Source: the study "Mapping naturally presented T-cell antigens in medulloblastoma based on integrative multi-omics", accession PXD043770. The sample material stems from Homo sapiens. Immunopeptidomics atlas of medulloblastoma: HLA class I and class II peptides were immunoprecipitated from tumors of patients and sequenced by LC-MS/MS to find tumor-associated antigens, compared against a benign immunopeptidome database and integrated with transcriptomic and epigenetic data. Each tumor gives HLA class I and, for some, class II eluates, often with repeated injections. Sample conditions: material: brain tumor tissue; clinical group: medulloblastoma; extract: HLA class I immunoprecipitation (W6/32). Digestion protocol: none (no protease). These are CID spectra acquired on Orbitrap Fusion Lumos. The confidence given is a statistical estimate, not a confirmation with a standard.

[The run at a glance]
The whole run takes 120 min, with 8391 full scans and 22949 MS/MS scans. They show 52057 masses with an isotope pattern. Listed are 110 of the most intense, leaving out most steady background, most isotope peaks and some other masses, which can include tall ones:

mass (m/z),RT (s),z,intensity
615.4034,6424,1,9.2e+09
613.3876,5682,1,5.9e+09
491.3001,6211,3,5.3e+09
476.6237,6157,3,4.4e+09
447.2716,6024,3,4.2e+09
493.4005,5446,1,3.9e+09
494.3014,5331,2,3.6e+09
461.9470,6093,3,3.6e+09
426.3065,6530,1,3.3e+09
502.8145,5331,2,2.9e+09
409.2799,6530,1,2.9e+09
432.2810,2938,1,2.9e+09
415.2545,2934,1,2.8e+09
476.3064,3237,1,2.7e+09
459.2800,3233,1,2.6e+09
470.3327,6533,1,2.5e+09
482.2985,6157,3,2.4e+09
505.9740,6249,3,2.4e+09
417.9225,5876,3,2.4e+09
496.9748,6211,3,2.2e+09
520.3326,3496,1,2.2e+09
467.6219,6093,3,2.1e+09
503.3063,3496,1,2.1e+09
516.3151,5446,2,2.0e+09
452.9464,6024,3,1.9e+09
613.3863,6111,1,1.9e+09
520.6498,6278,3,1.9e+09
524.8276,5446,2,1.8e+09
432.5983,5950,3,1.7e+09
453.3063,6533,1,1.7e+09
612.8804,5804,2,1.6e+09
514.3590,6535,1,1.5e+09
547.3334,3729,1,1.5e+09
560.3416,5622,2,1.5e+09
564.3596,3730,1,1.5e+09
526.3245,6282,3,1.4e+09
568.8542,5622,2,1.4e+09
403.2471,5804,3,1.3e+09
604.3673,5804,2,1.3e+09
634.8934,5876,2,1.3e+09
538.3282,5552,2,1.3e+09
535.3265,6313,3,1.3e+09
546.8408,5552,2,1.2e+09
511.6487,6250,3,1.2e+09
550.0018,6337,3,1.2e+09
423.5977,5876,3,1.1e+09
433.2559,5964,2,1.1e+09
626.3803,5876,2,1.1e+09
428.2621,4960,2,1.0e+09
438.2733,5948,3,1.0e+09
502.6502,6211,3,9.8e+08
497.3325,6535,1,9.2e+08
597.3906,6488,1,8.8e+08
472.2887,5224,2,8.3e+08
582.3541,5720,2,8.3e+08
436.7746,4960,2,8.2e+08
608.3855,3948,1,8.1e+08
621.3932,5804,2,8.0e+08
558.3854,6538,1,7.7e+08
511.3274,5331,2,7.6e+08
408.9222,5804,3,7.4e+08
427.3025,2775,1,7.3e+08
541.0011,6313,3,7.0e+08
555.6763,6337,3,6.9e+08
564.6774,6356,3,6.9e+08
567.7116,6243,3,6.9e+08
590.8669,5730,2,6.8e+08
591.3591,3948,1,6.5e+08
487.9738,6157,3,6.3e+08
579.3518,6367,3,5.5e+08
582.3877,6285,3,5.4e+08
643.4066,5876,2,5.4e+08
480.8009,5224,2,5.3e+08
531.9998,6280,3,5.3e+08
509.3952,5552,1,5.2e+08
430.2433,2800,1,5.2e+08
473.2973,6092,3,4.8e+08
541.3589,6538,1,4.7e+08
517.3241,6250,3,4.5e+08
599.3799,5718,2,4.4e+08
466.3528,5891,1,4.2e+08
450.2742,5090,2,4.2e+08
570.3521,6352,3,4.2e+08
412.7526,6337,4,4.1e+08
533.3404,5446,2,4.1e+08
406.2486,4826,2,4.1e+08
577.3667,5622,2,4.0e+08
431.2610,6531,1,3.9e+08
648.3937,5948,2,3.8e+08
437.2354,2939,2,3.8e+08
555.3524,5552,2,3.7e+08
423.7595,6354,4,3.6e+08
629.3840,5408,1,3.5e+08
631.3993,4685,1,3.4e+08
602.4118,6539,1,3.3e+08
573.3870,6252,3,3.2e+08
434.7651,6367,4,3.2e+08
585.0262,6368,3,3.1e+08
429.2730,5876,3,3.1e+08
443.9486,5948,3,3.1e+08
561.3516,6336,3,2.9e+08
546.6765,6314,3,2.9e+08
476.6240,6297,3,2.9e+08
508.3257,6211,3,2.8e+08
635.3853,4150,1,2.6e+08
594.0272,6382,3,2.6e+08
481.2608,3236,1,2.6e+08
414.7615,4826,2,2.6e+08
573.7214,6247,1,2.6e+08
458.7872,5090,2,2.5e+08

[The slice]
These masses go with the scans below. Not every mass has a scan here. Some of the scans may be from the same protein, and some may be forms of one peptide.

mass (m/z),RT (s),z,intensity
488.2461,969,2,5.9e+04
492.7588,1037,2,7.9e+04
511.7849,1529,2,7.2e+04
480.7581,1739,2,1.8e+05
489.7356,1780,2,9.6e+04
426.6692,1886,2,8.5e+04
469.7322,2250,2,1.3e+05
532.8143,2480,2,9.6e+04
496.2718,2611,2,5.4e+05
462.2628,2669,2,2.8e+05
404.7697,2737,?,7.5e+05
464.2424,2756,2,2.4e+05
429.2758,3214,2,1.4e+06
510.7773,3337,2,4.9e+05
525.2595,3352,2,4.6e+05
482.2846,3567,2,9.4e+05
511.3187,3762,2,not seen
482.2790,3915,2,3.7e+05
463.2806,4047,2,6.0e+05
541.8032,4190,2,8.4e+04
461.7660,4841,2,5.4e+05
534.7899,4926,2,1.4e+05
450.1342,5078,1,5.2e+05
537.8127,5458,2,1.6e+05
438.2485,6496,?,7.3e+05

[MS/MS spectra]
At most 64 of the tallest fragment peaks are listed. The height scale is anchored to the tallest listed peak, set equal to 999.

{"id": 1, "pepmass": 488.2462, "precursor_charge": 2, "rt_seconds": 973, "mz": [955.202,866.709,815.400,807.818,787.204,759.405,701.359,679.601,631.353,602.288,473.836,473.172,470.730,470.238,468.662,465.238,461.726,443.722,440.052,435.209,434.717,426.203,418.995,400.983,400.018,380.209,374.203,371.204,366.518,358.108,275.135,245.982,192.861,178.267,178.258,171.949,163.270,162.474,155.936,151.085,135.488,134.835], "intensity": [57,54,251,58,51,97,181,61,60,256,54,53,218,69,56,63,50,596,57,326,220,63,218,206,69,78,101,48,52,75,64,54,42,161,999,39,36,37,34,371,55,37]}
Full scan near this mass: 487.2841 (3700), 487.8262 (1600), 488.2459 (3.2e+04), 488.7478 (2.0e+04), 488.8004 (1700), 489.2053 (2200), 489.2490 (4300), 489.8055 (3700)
Leading candidate: SEQTRVNAA
Probability correct: 0.98
Annotated peaks:
275.14,y3+
371.20,y7-H2O++
374.20,y4+
380.21,y7++
434.72,b8-H2O++
435.21,b8-NH3++
443.72,b8++
602.29,b5+
631.35,y6+
701.36,b6+
759.41,y7+
815.40,b7+

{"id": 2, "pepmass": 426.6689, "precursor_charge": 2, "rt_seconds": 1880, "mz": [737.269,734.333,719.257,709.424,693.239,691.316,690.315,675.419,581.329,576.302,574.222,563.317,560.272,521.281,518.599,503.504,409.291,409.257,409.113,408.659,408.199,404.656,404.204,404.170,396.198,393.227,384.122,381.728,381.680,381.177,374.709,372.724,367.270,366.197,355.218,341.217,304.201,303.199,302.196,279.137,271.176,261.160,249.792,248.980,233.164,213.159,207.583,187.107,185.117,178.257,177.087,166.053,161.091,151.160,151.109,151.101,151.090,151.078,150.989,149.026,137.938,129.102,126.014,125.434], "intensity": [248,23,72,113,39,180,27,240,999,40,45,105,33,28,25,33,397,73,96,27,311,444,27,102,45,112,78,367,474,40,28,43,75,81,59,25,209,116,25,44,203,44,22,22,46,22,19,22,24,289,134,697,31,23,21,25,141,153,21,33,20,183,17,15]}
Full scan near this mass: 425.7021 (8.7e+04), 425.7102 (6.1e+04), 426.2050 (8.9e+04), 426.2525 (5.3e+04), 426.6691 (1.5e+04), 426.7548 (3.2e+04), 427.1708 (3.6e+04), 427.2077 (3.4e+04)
Leading candidate: unknown

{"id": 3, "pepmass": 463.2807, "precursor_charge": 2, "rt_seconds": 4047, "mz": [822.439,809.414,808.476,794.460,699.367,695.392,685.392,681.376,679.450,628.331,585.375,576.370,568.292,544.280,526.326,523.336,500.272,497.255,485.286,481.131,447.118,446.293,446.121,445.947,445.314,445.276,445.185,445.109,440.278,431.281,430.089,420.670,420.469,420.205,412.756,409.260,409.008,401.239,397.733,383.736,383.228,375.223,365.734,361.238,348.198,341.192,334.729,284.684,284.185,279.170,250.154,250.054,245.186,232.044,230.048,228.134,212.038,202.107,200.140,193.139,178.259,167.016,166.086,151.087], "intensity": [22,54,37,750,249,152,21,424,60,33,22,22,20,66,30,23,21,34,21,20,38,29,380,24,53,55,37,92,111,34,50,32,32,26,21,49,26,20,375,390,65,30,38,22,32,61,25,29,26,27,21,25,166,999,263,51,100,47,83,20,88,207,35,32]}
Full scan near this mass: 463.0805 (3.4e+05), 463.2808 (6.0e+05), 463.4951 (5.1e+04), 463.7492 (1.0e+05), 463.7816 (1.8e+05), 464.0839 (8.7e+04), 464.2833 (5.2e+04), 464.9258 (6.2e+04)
Leading candidate: VM(+15.99)LHALLI
Probability correct: 0.99
Annotated peaks:
245.19,y2+
341.19,b6++
397.73,b7++
431.28,prec-CH4SO++
497.26,b4+
568.29,b5+
679.45,y6+
681.38,b6+
794.46,b7+

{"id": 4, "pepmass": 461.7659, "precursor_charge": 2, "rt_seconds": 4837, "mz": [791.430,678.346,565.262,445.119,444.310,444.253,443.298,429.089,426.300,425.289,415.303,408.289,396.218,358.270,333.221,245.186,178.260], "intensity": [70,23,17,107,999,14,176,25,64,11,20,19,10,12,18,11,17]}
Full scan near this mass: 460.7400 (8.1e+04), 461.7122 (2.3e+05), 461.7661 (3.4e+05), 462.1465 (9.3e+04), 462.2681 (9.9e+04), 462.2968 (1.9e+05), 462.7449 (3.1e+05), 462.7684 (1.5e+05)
Leading candidate: SQYSVLLI
Probability correct: 0.70
Lower-ranked matches: SQYVSLLI, probability 0.10; none of these, probability 0.20
The fragments do not clearly separate these candidates.
Annotated peaks, assuming the first:
245.19,y2+
358.27,y3+
565.26,b5+
678.35,b6+
791.43,b7+

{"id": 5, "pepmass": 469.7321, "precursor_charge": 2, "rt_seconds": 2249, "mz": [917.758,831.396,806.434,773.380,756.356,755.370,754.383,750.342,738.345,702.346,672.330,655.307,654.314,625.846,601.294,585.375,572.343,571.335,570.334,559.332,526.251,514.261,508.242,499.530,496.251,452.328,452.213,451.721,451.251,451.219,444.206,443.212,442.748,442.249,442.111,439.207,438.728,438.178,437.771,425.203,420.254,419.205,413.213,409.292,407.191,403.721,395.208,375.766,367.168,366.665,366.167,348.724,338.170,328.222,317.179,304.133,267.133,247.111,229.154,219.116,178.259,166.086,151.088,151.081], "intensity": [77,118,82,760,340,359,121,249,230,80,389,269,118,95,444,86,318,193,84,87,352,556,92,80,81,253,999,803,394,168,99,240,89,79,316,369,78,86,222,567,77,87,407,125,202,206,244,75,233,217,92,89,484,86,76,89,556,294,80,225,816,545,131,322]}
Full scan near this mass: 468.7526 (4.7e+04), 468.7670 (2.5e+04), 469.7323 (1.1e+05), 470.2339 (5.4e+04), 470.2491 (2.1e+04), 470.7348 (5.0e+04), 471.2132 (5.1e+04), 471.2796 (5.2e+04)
Leading candidate: VANQTSATF
Probability correct: 0.99
Annotated peaks:
166.09,y1+
267.13,y2+
338.17,y3+
395.21,b4-H2O+
407.19,y4-H2O+
413.21,b4+
425.20,y4+
496.25,b5-H2O+
508.24,y5-H2O+
514.26,b5+
526.25,y5+
601.29,b6+
654.31,y6+
655.31,b7-NH3+
672.33,b7+
750.34,y7-H2O+
755.37,b8-H2O+
756.36,b8-NH3+
773.38,b8+

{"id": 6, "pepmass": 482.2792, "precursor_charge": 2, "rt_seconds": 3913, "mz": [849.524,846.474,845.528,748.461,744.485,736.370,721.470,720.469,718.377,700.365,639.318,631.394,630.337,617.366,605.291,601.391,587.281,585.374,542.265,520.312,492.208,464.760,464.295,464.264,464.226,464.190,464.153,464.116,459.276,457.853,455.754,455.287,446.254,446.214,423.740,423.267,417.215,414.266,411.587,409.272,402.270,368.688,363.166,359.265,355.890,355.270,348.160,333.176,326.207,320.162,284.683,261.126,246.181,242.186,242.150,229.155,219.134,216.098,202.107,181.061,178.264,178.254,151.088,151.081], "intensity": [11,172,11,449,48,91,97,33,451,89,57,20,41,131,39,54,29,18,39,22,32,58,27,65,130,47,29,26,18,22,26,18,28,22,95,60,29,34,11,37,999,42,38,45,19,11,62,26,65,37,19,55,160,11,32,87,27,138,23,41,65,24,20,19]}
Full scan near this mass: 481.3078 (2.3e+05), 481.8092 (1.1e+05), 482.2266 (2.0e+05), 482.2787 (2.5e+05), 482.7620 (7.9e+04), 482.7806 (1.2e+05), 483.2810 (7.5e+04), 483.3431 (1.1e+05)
Leading candidate: SQFELLKV
Probability correct: 0.99
Annotated peaks:
216.10,b2+
229.16,y2-NH3+
246.18,y2+
355.27,int. LLK
359.27,y3+
363.17,b3+
423.74,b7++
492.21,b4+
587.28,b5-H2O+
601.39,y5+
605.29,b5+
700.37,b6-H2O+
718.38,b6+
748.46,y6+
846.47,b7+

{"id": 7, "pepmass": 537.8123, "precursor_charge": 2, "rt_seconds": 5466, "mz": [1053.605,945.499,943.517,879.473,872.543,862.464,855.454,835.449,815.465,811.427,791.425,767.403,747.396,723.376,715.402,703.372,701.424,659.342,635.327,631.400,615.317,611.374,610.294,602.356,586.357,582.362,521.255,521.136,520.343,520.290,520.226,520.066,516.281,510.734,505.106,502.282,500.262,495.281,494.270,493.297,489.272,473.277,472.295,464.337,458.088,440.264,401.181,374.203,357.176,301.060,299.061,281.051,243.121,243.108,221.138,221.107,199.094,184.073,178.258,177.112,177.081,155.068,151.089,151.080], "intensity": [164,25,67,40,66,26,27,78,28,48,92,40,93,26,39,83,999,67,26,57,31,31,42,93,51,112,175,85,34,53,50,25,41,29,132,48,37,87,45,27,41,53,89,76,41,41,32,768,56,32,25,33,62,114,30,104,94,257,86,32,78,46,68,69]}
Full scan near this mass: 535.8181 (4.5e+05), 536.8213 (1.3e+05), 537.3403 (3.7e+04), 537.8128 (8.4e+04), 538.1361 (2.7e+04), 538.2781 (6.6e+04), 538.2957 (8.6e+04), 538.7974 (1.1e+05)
Leading candidate: LVFELVNQL
Probability correct: 0.95
Lower-ranked matches: IFVELVNALG, probability 0.05
The fragments do not clearly separate these candidates.
Annotated peaks, assuming the first:
357.18,y3-NH3+
374.20,y3+
473.28,y4+
489.27,b4+
586.36,y5+
602.36,b5+
701.42,b6+
715.40,y6+
815.47,b7+
862.46,y7+
943.52,b8+

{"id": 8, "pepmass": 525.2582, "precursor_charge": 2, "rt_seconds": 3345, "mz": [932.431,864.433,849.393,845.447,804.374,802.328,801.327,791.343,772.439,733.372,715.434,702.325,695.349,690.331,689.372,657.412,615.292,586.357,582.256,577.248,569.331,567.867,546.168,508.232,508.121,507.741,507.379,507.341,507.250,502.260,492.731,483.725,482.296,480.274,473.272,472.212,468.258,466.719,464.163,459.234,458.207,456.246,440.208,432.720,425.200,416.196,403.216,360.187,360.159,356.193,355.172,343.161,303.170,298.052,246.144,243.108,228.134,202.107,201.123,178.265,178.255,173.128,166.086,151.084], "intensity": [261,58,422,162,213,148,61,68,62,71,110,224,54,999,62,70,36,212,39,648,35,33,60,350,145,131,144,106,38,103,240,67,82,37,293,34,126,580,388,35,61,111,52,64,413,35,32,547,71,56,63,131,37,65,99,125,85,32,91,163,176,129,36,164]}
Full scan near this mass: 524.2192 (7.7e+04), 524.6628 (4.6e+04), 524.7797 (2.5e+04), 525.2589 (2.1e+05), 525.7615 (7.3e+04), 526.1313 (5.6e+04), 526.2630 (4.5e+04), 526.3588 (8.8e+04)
Leading candidate: SLFSM(+15.99)LHQA
Probability correct: 0.85
Lower-ranked matches: none of these, probability 0.15
Annotated peaks:
173.13,a2+
201.12,b2+
355.17,y3+
416.20,y7-H2O++
425.20,y7++
468.26,y4+
582.26,b5+
615.29,y5+
695.35,b6+
702.33,y6+
849.39,y7+

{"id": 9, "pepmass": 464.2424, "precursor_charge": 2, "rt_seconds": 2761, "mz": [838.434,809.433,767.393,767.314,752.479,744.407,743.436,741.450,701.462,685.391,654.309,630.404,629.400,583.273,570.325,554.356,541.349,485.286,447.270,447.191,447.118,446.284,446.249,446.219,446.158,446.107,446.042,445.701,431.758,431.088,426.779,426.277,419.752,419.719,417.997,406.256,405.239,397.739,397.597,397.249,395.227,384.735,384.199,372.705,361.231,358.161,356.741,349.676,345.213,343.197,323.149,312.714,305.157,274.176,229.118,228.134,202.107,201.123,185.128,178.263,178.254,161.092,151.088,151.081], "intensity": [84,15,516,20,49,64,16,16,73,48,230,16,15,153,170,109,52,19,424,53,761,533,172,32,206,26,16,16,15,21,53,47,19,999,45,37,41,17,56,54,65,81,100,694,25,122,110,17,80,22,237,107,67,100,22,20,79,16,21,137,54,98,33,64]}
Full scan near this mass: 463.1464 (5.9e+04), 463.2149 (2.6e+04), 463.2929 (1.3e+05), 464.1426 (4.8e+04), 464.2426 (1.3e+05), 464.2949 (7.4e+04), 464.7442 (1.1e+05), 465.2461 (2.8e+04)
Leading candidate: VEEPQALAA
Probability correct: 0.99
Annotated peaks:
161.09,y2+
201.12,a2+
229.12,b2+
274.18,y3+
345.21,y4+
358.16,b3+
570.33,y6+
583.27,b5+
654.31,b6+
767.39,b7+
838.43,b8+

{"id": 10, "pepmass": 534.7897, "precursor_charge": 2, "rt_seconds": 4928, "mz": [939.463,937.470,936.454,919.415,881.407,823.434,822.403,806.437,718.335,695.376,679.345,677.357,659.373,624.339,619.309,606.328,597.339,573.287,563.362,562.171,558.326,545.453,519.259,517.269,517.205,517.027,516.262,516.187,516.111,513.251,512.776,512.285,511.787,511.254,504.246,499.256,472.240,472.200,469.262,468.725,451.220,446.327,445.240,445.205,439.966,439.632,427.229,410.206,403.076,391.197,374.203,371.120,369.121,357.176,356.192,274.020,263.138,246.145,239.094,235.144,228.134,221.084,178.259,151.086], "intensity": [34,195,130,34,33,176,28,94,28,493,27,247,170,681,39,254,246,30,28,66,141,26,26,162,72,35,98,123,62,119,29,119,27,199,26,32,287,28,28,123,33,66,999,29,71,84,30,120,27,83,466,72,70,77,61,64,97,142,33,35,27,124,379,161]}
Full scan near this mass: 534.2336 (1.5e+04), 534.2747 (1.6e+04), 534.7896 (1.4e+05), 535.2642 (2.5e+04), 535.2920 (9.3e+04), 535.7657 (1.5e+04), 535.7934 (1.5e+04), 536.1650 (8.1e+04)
Leading candidate: YVFTLAQNL
Probability correct: 0.99
Annotated peaks:
228.13,y2-H2O+
235.14,a2+
246.15,y2+
263.14,b2+
356.19,y3-H2O+
357.18,y3-NH3+
374.20,y3+
410.21,b3+
427.23,y4-H2O+
445.24,y4+
511.25,b4+
558.33,y5+
606.33,b5-H2O+
624.34,b5+
659.37,y6+
695.38,b6+
806.44,y7+
823.43,b7+
937.47,b8+

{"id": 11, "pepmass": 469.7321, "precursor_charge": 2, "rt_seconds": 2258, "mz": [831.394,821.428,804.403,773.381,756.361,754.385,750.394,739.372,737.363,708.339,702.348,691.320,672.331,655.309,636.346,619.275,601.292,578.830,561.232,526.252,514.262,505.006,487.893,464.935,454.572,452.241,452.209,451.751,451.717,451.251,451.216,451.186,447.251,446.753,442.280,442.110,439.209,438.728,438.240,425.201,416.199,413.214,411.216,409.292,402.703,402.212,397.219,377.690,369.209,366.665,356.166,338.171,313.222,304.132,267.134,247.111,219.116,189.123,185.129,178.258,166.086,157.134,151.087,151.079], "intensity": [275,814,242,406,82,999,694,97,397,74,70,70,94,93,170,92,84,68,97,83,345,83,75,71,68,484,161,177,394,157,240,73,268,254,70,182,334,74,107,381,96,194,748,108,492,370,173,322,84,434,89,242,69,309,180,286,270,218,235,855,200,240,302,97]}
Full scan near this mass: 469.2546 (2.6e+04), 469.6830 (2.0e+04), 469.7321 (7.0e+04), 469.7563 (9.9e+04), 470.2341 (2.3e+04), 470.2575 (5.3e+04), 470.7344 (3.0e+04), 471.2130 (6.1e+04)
Same precursor as scan 5 and at about the same time. The peaks in common include that scan's b6+, b7+, b8+, y1+, y2+, y3+, y4+ and y5+.
Leading candidate: VANQTSATF
Probability correct: 0.99
Annotated peaks:
166.09,y1+
267.13,y2+
338.17,y3+
413.21,b4+
425.20,y4+
514.26,b5+
526.25,y5+
601.29,b6+
655.31,b7-NH3+
672.33,b7+
773.38,b8+

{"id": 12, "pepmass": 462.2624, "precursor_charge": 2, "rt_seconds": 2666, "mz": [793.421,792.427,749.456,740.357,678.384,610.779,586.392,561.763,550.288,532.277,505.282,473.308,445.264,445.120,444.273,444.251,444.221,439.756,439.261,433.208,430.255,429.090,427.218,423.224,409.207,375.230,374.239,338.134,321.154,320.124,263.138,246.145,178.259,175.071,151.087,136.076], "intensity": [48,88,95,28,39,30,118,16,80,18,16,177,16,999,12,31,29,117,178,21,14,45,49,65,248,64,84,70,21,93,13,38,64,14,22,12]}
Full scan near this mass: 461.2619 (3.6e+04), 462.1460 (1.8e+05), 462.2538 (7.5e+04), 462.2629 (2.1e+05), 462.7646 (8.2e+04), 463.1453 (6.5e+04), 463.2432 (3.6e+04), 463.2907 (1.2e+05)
Leading candidate: SSYIVKNI
Probability correct: 0.99
Annotated peaks:
136.08,imm Y
175.07,b2+
246.15,y2+
320.12,b3-H2O+
338.13,b3+
374.24,y3+
375.23,y6++
433.21,b4-H2O+
473.31,y4+
532.28,b5-H2O+
550.29,b5+
586.39,y5+
678.38,b6+
749.46,y6+
792.43,b7+

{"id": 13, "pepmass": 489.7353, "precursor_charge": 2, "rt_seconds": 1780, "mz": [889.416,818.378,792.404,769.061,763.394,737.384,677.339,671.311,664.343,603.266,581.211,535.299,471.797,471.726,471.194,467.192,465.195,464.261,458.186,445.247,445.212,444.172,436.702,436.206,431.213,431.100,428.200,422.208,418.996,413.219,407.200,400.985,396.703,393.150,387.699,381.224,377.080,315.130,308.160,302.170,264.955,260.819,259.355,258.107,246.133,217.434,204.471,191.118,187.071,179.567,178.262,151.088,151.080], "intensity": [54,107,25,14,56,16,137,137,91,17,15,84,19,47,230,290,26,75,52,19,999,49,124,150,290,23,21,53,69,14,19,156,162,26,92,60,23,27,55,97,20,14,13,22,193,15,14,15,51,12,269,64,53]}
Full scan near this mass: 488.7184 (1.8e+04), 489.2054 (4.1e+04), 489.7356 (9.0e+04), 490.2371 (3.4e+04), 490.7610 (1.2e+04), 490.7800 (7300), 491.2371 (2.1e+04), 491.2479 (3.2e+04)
Leading candidate: GEQEARFAA
Probability correct: 0.99
Annotated peaks:
187.07,b2+
258.11,int. EQ
308.16,y3+
315.13,b3+
387.70,y7-H2O++
396.70,y7++
436.21,b8-H2O++
436.70,b8-NH3++
444.17,b4+
445.21,b8++
458.19,int. EQEA
464.26,y4+
535.30,y5+
664.34,y6+
671.31,b6+
792.40,y7+
818.38,b7+
889.42,b8+

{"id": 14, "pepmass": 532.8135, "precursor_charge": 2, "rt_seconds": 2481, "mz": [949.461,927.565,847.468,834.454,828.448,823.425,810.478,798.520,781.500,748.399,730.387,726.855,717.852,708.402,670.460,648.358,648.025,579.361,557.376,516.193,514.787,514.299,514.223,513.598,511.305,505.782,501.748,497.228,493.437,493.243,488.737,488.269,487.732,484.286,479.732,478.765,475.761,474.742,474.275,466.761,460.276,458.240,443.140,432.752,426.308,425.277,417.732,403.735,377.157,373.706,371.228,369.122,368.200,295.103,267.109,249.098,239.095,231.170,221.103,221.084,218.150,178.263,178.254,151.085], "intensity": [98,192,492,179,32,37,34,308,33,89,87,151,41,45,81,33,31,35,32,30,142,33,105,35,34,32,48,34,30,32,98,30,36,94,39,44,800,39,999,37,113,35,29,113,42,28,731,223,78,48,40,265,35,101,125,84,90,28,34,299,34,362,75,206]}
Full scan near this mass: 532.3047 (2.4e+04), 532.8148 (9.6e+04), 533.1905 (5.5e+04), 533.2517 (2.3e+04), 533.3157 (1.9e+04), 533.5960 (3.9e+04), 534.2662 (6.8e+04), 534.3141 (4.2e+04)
Leading candidate: HEQLRAVIV
Probability correct: 0.99
Annotated peaks:
231.17,y2+
249.10,b2-H2O+
267.11,b2+
368.20,b6++
377.16,b3-H2O+
417.73,b7++
474.28,b8++
557.38,y5+
670.46,y6+
781.50,y7-NH3+
798.52,y7+
834.45,b7+
927.57,y8+

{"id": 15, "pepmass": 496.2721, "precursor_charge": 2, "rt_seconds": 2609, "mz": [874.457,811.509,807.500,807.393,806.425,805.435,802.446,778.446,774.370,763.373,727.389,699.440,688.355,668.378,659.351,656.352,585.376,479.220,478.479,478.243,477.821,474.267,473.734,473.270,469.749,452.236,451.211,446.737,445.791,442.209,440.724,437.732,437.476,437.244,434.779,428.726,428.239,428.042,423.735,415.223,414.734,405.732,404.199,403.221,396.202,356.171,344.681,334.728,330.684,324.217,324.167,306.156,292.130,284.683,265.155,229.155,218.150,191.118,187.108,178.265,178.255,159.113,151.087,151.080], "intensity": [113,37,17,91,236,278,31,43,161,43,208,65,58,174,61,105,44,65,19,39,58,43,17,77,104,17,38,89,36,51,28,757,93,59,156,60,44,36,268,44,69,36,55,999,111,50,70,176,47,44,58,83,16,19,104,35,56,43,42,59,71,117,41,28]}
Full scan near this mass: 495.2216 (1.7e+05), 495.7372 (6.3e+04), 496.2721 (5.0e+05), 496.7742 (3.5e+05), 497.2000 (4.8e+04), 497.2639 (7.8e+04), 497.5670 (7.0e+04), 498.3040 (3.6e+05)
Leading candidate: SVHKGFAFV
Probability correct: 0.99
Annotated peaks:
159.11,a2+
187.11,b2+
265.16,y2+
306.16,b3-H2O+
324.17,b3+
403.22,y7++
428.73,b8-H2O++
437.73,b8++
656.35,b6+
668.38,y6+
727.39,b7+
805.44,y7+
874.46,b8+

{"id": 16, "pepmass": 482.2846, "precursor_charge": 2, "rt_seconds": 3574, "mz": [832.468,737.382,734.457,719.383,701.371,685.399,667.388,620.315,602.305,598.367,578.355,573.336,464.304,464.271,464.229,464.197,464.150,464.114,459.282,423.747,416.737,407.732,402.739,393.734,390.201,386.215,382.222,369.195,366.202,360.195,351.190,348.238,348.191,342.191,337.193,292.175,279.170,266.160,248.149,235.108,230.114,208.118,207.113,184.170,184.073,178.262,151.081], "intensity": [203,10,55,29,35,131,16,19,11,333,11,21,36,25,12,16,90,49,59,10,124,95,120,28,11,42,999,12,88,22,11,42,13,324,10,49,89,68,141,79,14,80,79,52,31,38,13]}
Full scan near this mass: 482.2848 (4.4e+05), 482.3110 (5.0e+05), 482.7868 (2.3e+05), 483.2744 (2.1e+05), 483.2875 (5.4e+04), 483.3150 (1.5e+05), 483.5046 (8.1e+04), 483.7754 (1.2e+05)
Leading candidate: TQRVISFI
Probability correct: 0.99
Annotated peaks:
230.11,b2+
279.17,y2+
348.19,y3-H2O+
366.20,y3+
386.22,b3+
407.73,b7-H2O++
416.74,b7++
578.36,y5+
598.37,b5+
667.39,b6-H2O+
685.40,b6+
734.46,y6+
832.47,b7+

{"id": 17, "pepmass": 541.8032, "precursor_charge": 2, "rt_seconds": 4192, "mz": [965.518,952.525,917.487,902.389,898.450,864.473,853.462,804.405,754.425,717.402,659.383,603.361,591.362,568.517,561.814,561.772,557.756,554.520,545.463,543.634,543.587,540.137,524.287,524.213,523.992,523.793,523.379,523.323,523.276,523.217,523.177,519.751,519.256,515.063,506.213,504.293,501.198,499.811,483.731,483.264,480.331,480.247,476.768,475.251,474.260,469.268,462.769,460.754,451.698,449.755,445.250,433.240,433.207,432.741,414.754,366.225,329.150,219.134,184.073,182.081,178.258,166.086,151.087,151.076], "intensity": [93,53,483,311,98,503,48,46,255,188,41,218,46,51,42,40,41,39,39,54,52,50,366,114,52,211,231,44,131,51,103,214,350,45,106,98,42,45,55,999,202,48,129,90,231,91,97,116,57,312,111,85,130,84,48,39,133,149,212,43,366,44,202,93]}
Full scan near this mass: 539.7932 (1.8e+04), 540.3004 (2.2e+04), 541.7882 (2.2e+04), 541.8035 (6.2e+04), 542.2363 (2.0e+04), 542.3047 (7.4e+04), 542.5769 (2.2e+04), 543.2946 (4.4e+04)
Leading candidate: RVTFVNFTV
Probability correct: 0.99
Annotated peaks:
219.13,y2+
432.74,b7++
433.24,b7++ isotope
474.26,b8-H2O++
480.25,y4+
483.26,b8++
504.29,b4+
603.36,b5+
717.40,b6+
864.47,b7+
965.52,b8+
Apparently also in the isolation window: IAVGHIYYF (2+, m/z 541.79): y1+ 166.09, y2+ 329.15, b6+ 591.36, b7+ 754.43, y7+ 898.45, b8+ 917.49

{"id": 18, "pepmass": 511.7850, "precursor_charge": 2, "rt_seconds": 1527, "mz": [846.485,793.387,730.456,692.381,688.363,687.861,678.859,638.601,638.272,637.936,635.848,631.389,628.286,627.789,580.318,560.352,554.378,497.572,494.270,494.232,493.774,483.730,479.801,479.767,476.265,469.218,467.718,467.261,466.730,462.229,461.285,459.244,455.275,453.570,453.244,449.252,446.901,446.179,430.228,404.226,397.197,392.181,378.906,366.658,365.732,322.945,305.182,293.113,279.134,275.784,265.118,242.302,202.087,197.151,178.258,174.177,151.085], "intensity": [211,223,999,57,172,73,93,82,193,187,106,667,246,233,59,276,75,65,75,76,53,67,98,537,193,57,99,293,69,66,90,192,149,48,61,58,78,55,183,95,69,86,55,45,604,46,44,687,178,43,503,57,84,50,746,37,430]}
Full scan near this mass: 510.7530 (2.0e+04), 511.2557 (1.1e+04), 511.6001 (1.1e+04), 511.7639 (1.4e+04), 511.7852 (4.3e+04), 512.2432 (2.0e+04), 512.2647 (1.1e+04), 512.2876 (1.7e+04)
Leading candidate: YEVAVRKSA
Probability correct: 0.99
Annotated peaks:
265.12,a2+
293.11,b2+
305.18,y3+
365.73,y7++
392.18,b3+
461.29,y4+
467.26,b8++
560.35,y5+
631.39,y6+
730.46,y7+
846.49,b7+

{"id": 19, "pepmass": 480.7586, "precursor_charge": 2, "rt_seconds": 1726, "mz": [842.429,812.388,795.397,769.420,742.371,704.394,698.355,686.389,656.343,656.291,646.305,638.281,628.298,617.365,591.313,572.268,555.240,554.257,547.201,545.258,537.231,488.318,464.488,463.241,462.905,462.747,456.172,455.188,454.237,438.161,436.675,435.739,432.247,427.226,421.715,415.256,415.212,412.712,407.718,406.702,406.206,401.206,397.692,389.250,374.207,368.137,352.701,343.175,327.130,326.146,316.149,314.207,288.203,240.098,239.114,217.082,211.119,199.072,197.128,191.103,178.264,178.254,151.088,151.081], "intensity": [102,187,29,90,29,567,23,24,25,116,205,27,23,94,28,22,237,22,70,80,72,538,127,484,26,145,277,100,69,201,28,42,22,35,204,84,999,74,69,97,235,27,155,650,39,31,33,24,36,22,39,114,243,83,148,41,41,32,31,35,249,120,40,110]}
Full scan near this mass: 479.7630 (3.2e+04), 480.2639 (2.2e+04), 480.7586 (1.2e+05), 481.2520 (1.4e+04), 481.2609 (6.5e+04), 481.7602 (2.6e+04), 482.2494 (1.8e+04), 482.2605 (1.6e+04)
Leading candidate: QQSEVTRI
Probability correct: 0.99
Annotated peaks:
199.07,int. SE-H2O
217.08,int. SE
239.11,b2-H2O+
240.10,b2-NH3+
288.20,y2+
316.15,int. SEV
326.15,b3-H2O+
327.13,b3-NH3+
352.70,y6++
389.25,y3+
406.21,b7-H2O++
406.70,b7-NH3++
415.21,b7++
455.19,b4-H2O+
456.17,b4-NH3+
488.32,y4+
554.26,b5-H2O+
555.24,b5-NH3+
572.27,b5+
617.37,y5+
656.29,b6-NH3+
686.39,y6-H2O+
704.39,y6+
812.39,b7-NH3+

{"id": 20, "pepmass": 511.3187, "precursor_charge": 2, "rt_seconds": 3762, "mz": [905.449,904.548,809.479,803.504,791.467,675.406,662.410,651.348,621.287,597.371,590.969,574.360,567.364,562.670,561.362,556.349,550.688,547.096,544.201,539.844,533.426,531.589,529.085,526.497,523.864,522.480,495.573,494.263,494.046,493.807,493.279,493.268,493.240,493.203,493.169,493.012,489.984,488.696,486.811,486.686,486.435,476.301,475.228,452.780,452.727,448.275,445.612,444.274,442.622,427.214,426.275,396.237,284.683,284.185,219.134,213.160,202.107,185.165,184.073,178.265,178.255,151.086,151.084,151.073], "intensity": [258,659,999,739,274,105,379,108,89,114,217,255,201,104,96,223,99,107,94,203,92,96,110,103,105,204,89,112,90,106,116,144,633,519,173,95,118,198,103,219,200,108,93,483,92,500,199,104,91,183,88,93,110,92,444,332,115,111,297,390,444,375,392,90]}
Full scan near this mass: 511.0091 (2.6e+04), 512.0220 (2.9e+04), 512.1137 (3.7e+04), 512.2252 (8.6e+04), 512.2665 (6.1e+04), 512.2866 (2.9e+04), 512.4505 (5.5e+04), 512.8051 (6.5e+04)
Leading candidate: VLFTITKTV
Probability correct: 0.99
Annotated peaks:
185.17,a2+
213.16,b2+
219.13,y2+
396.24,y7-H2O++
448.28,y4+
452.78,b8++
556.35,b5-H2O+
561.36,y5+
574.36,b5+
662.41,y6+
675.41,b6+
791.47,y7-H2O+
803.50,b7+
809.48,y7+
904.55,b8+

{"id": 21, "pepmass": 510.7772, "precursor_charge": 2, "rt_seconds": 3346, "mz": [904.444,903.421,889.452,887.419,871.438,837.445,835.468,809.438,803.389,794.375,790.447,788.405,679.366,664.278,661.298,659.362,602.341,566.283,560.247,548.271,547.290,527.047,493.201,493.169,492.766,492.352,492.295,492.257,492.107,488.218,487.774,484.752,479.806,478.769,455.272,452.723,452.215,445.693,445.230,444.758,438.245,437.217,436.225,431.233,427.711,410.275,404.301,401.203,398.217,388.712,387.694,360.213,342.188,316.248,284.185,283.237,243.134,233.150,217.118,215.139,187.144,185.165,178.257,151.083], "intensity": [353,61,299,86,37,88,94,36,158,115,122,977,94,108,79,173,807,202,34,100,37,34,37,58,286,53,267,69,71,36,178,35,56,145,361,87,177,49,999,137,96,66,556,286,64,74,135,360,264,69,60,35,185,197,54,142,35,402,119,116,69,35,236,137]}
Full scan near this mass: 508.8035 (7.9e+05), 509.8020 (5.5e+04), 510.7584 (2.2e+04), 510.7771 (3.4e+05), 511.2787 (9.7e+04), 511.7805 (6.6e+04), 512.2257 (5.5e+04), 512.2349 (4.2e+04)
Leading candidate: GQRLFGETI
Probability correct: 0.99
Annotated peaks:
215.14,y2-H2O+
233.15,y2+
342.19,b3+
401.20,y4-H2O+
436.23,b8-H2O++
438.25,b4-NH3+
445.23,b8++
455.27,b4+
548.27,y5-H2O+
566.28,y5+
602.34,b5+
659.36,b6+
679.37,y6+
788.41,b7+
835.47,y7+
871.44,b8-H2O+
889.45,b8+

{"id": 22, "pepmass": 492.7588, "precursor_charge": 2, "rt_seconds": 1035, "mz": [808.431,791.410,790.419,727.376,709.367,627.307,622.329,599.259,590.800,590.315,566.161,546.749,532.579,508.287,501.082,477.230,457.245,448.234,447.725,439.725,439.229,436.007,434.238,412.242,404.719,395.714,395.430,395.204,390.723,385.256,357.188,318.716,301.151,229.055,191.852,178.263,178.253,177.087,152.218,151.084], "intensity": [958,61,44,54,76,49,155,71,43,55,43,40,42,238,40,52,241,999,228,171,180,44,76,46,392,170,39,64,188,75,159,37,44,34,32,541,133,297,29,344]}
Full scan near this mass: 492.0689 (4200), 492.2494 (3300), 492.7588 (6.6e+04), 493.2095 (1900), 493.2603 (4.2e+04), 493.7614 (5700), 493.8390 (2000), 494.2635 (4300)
Leading candidate: KEHINSVSA
Probability correct: 0.99
Annotated peaks:
177.09,y2+
301.15,int. NSV
395.20,b3+
395.71,b7-H2O++
404.72,b7++
439.23,b8-H2O++
439.73,b8-NH3++
448.23,b8++
477.23,y5+
508.29,b4+
590.32,y6+
622.33,b5+
709.37,b6+
727.38,y7+
790.42,b7-H2O+
791.41,b7-NH3+
808.43,b7+

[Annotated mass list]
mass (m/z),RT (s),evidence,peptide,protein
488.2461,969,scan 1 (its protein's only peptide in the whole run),SEQTRVNAA,RPL27A (rests on one peptide)
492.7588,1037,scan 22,KEHINSVSA,DYNC1H1
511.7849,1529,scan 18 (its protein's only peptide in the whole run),YEVAVRKSA,ACOX1 (rests on one peptide)
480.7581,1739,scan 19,QQSEVTRI,SH3BGRL3
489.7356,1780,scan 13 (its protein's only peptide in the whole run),GEQEARFAA,FAM131A (rests on one peptide)
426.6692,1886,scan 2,not assigned,-
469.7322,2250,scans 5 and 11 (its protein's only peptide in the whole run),VANQTSATF,PSMC1 (rests on one peptide)
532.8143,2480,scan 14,HEQLRAVIV,DYNC1H1
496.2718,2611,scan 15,SVHKGFAFV,HNRNPC (or a close relative)
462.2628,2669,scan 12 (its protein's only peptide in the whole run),SSYIVKNI,WDR70 (rests on one peptide)
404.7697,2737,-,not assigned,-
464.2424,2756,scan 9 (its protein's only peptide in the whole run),VEEPQALAA,GRWD1 (rests on one peptide)
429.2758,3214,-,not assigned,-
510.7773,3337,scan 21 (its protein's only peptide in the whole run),GQRLFGETI,CUX1 (rests on one peptide)
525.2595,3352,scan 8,SLFSM(+15.99)LHQA,DYNC1H1
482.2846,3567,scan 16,TQRVISFI,DYNC1H1
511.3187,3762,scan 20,VLFTITKTV,RPS6KA3
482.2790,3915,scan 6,SQFELLKV,RPS6KA3 (or a close relative)
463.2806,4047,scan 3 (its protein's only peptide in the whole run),VM(+15.99)LHALLI,HUWE1 (rests on one peptide)
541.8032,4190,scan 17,RVTFVNFTV,DYNC1H1
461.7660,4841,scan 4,SQYSVLLI (uncertain),-
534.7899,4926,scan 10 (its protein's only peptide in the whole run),YVFTLAQNL,UTRN (rests on one peptide)
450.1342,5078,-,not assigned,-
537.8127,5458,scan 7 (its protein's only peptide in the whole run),LVFELVNQL,TIPARP (rests on one peptide)
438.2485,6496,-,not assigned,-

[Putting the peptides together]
- Scans 6 and 20: 2 peptides of Ribosomal protein S6 kinase alpha-3 (RPS6KA3, P51812). These scans cover residues 66-73 and 519-527 of its 740 residues. 1 of the peptides could also come from a close relative.
- Scans 8, 14, 16, 17 and 22: 5 peptides of Cytoplasmic dynein 1 heavy chain 1 (DYNC1H1, Q14204). These scans cover residues 473-481, 1498-1506, 2457-2465, 2676-2683 and 3695-3703 of its 4646 residues.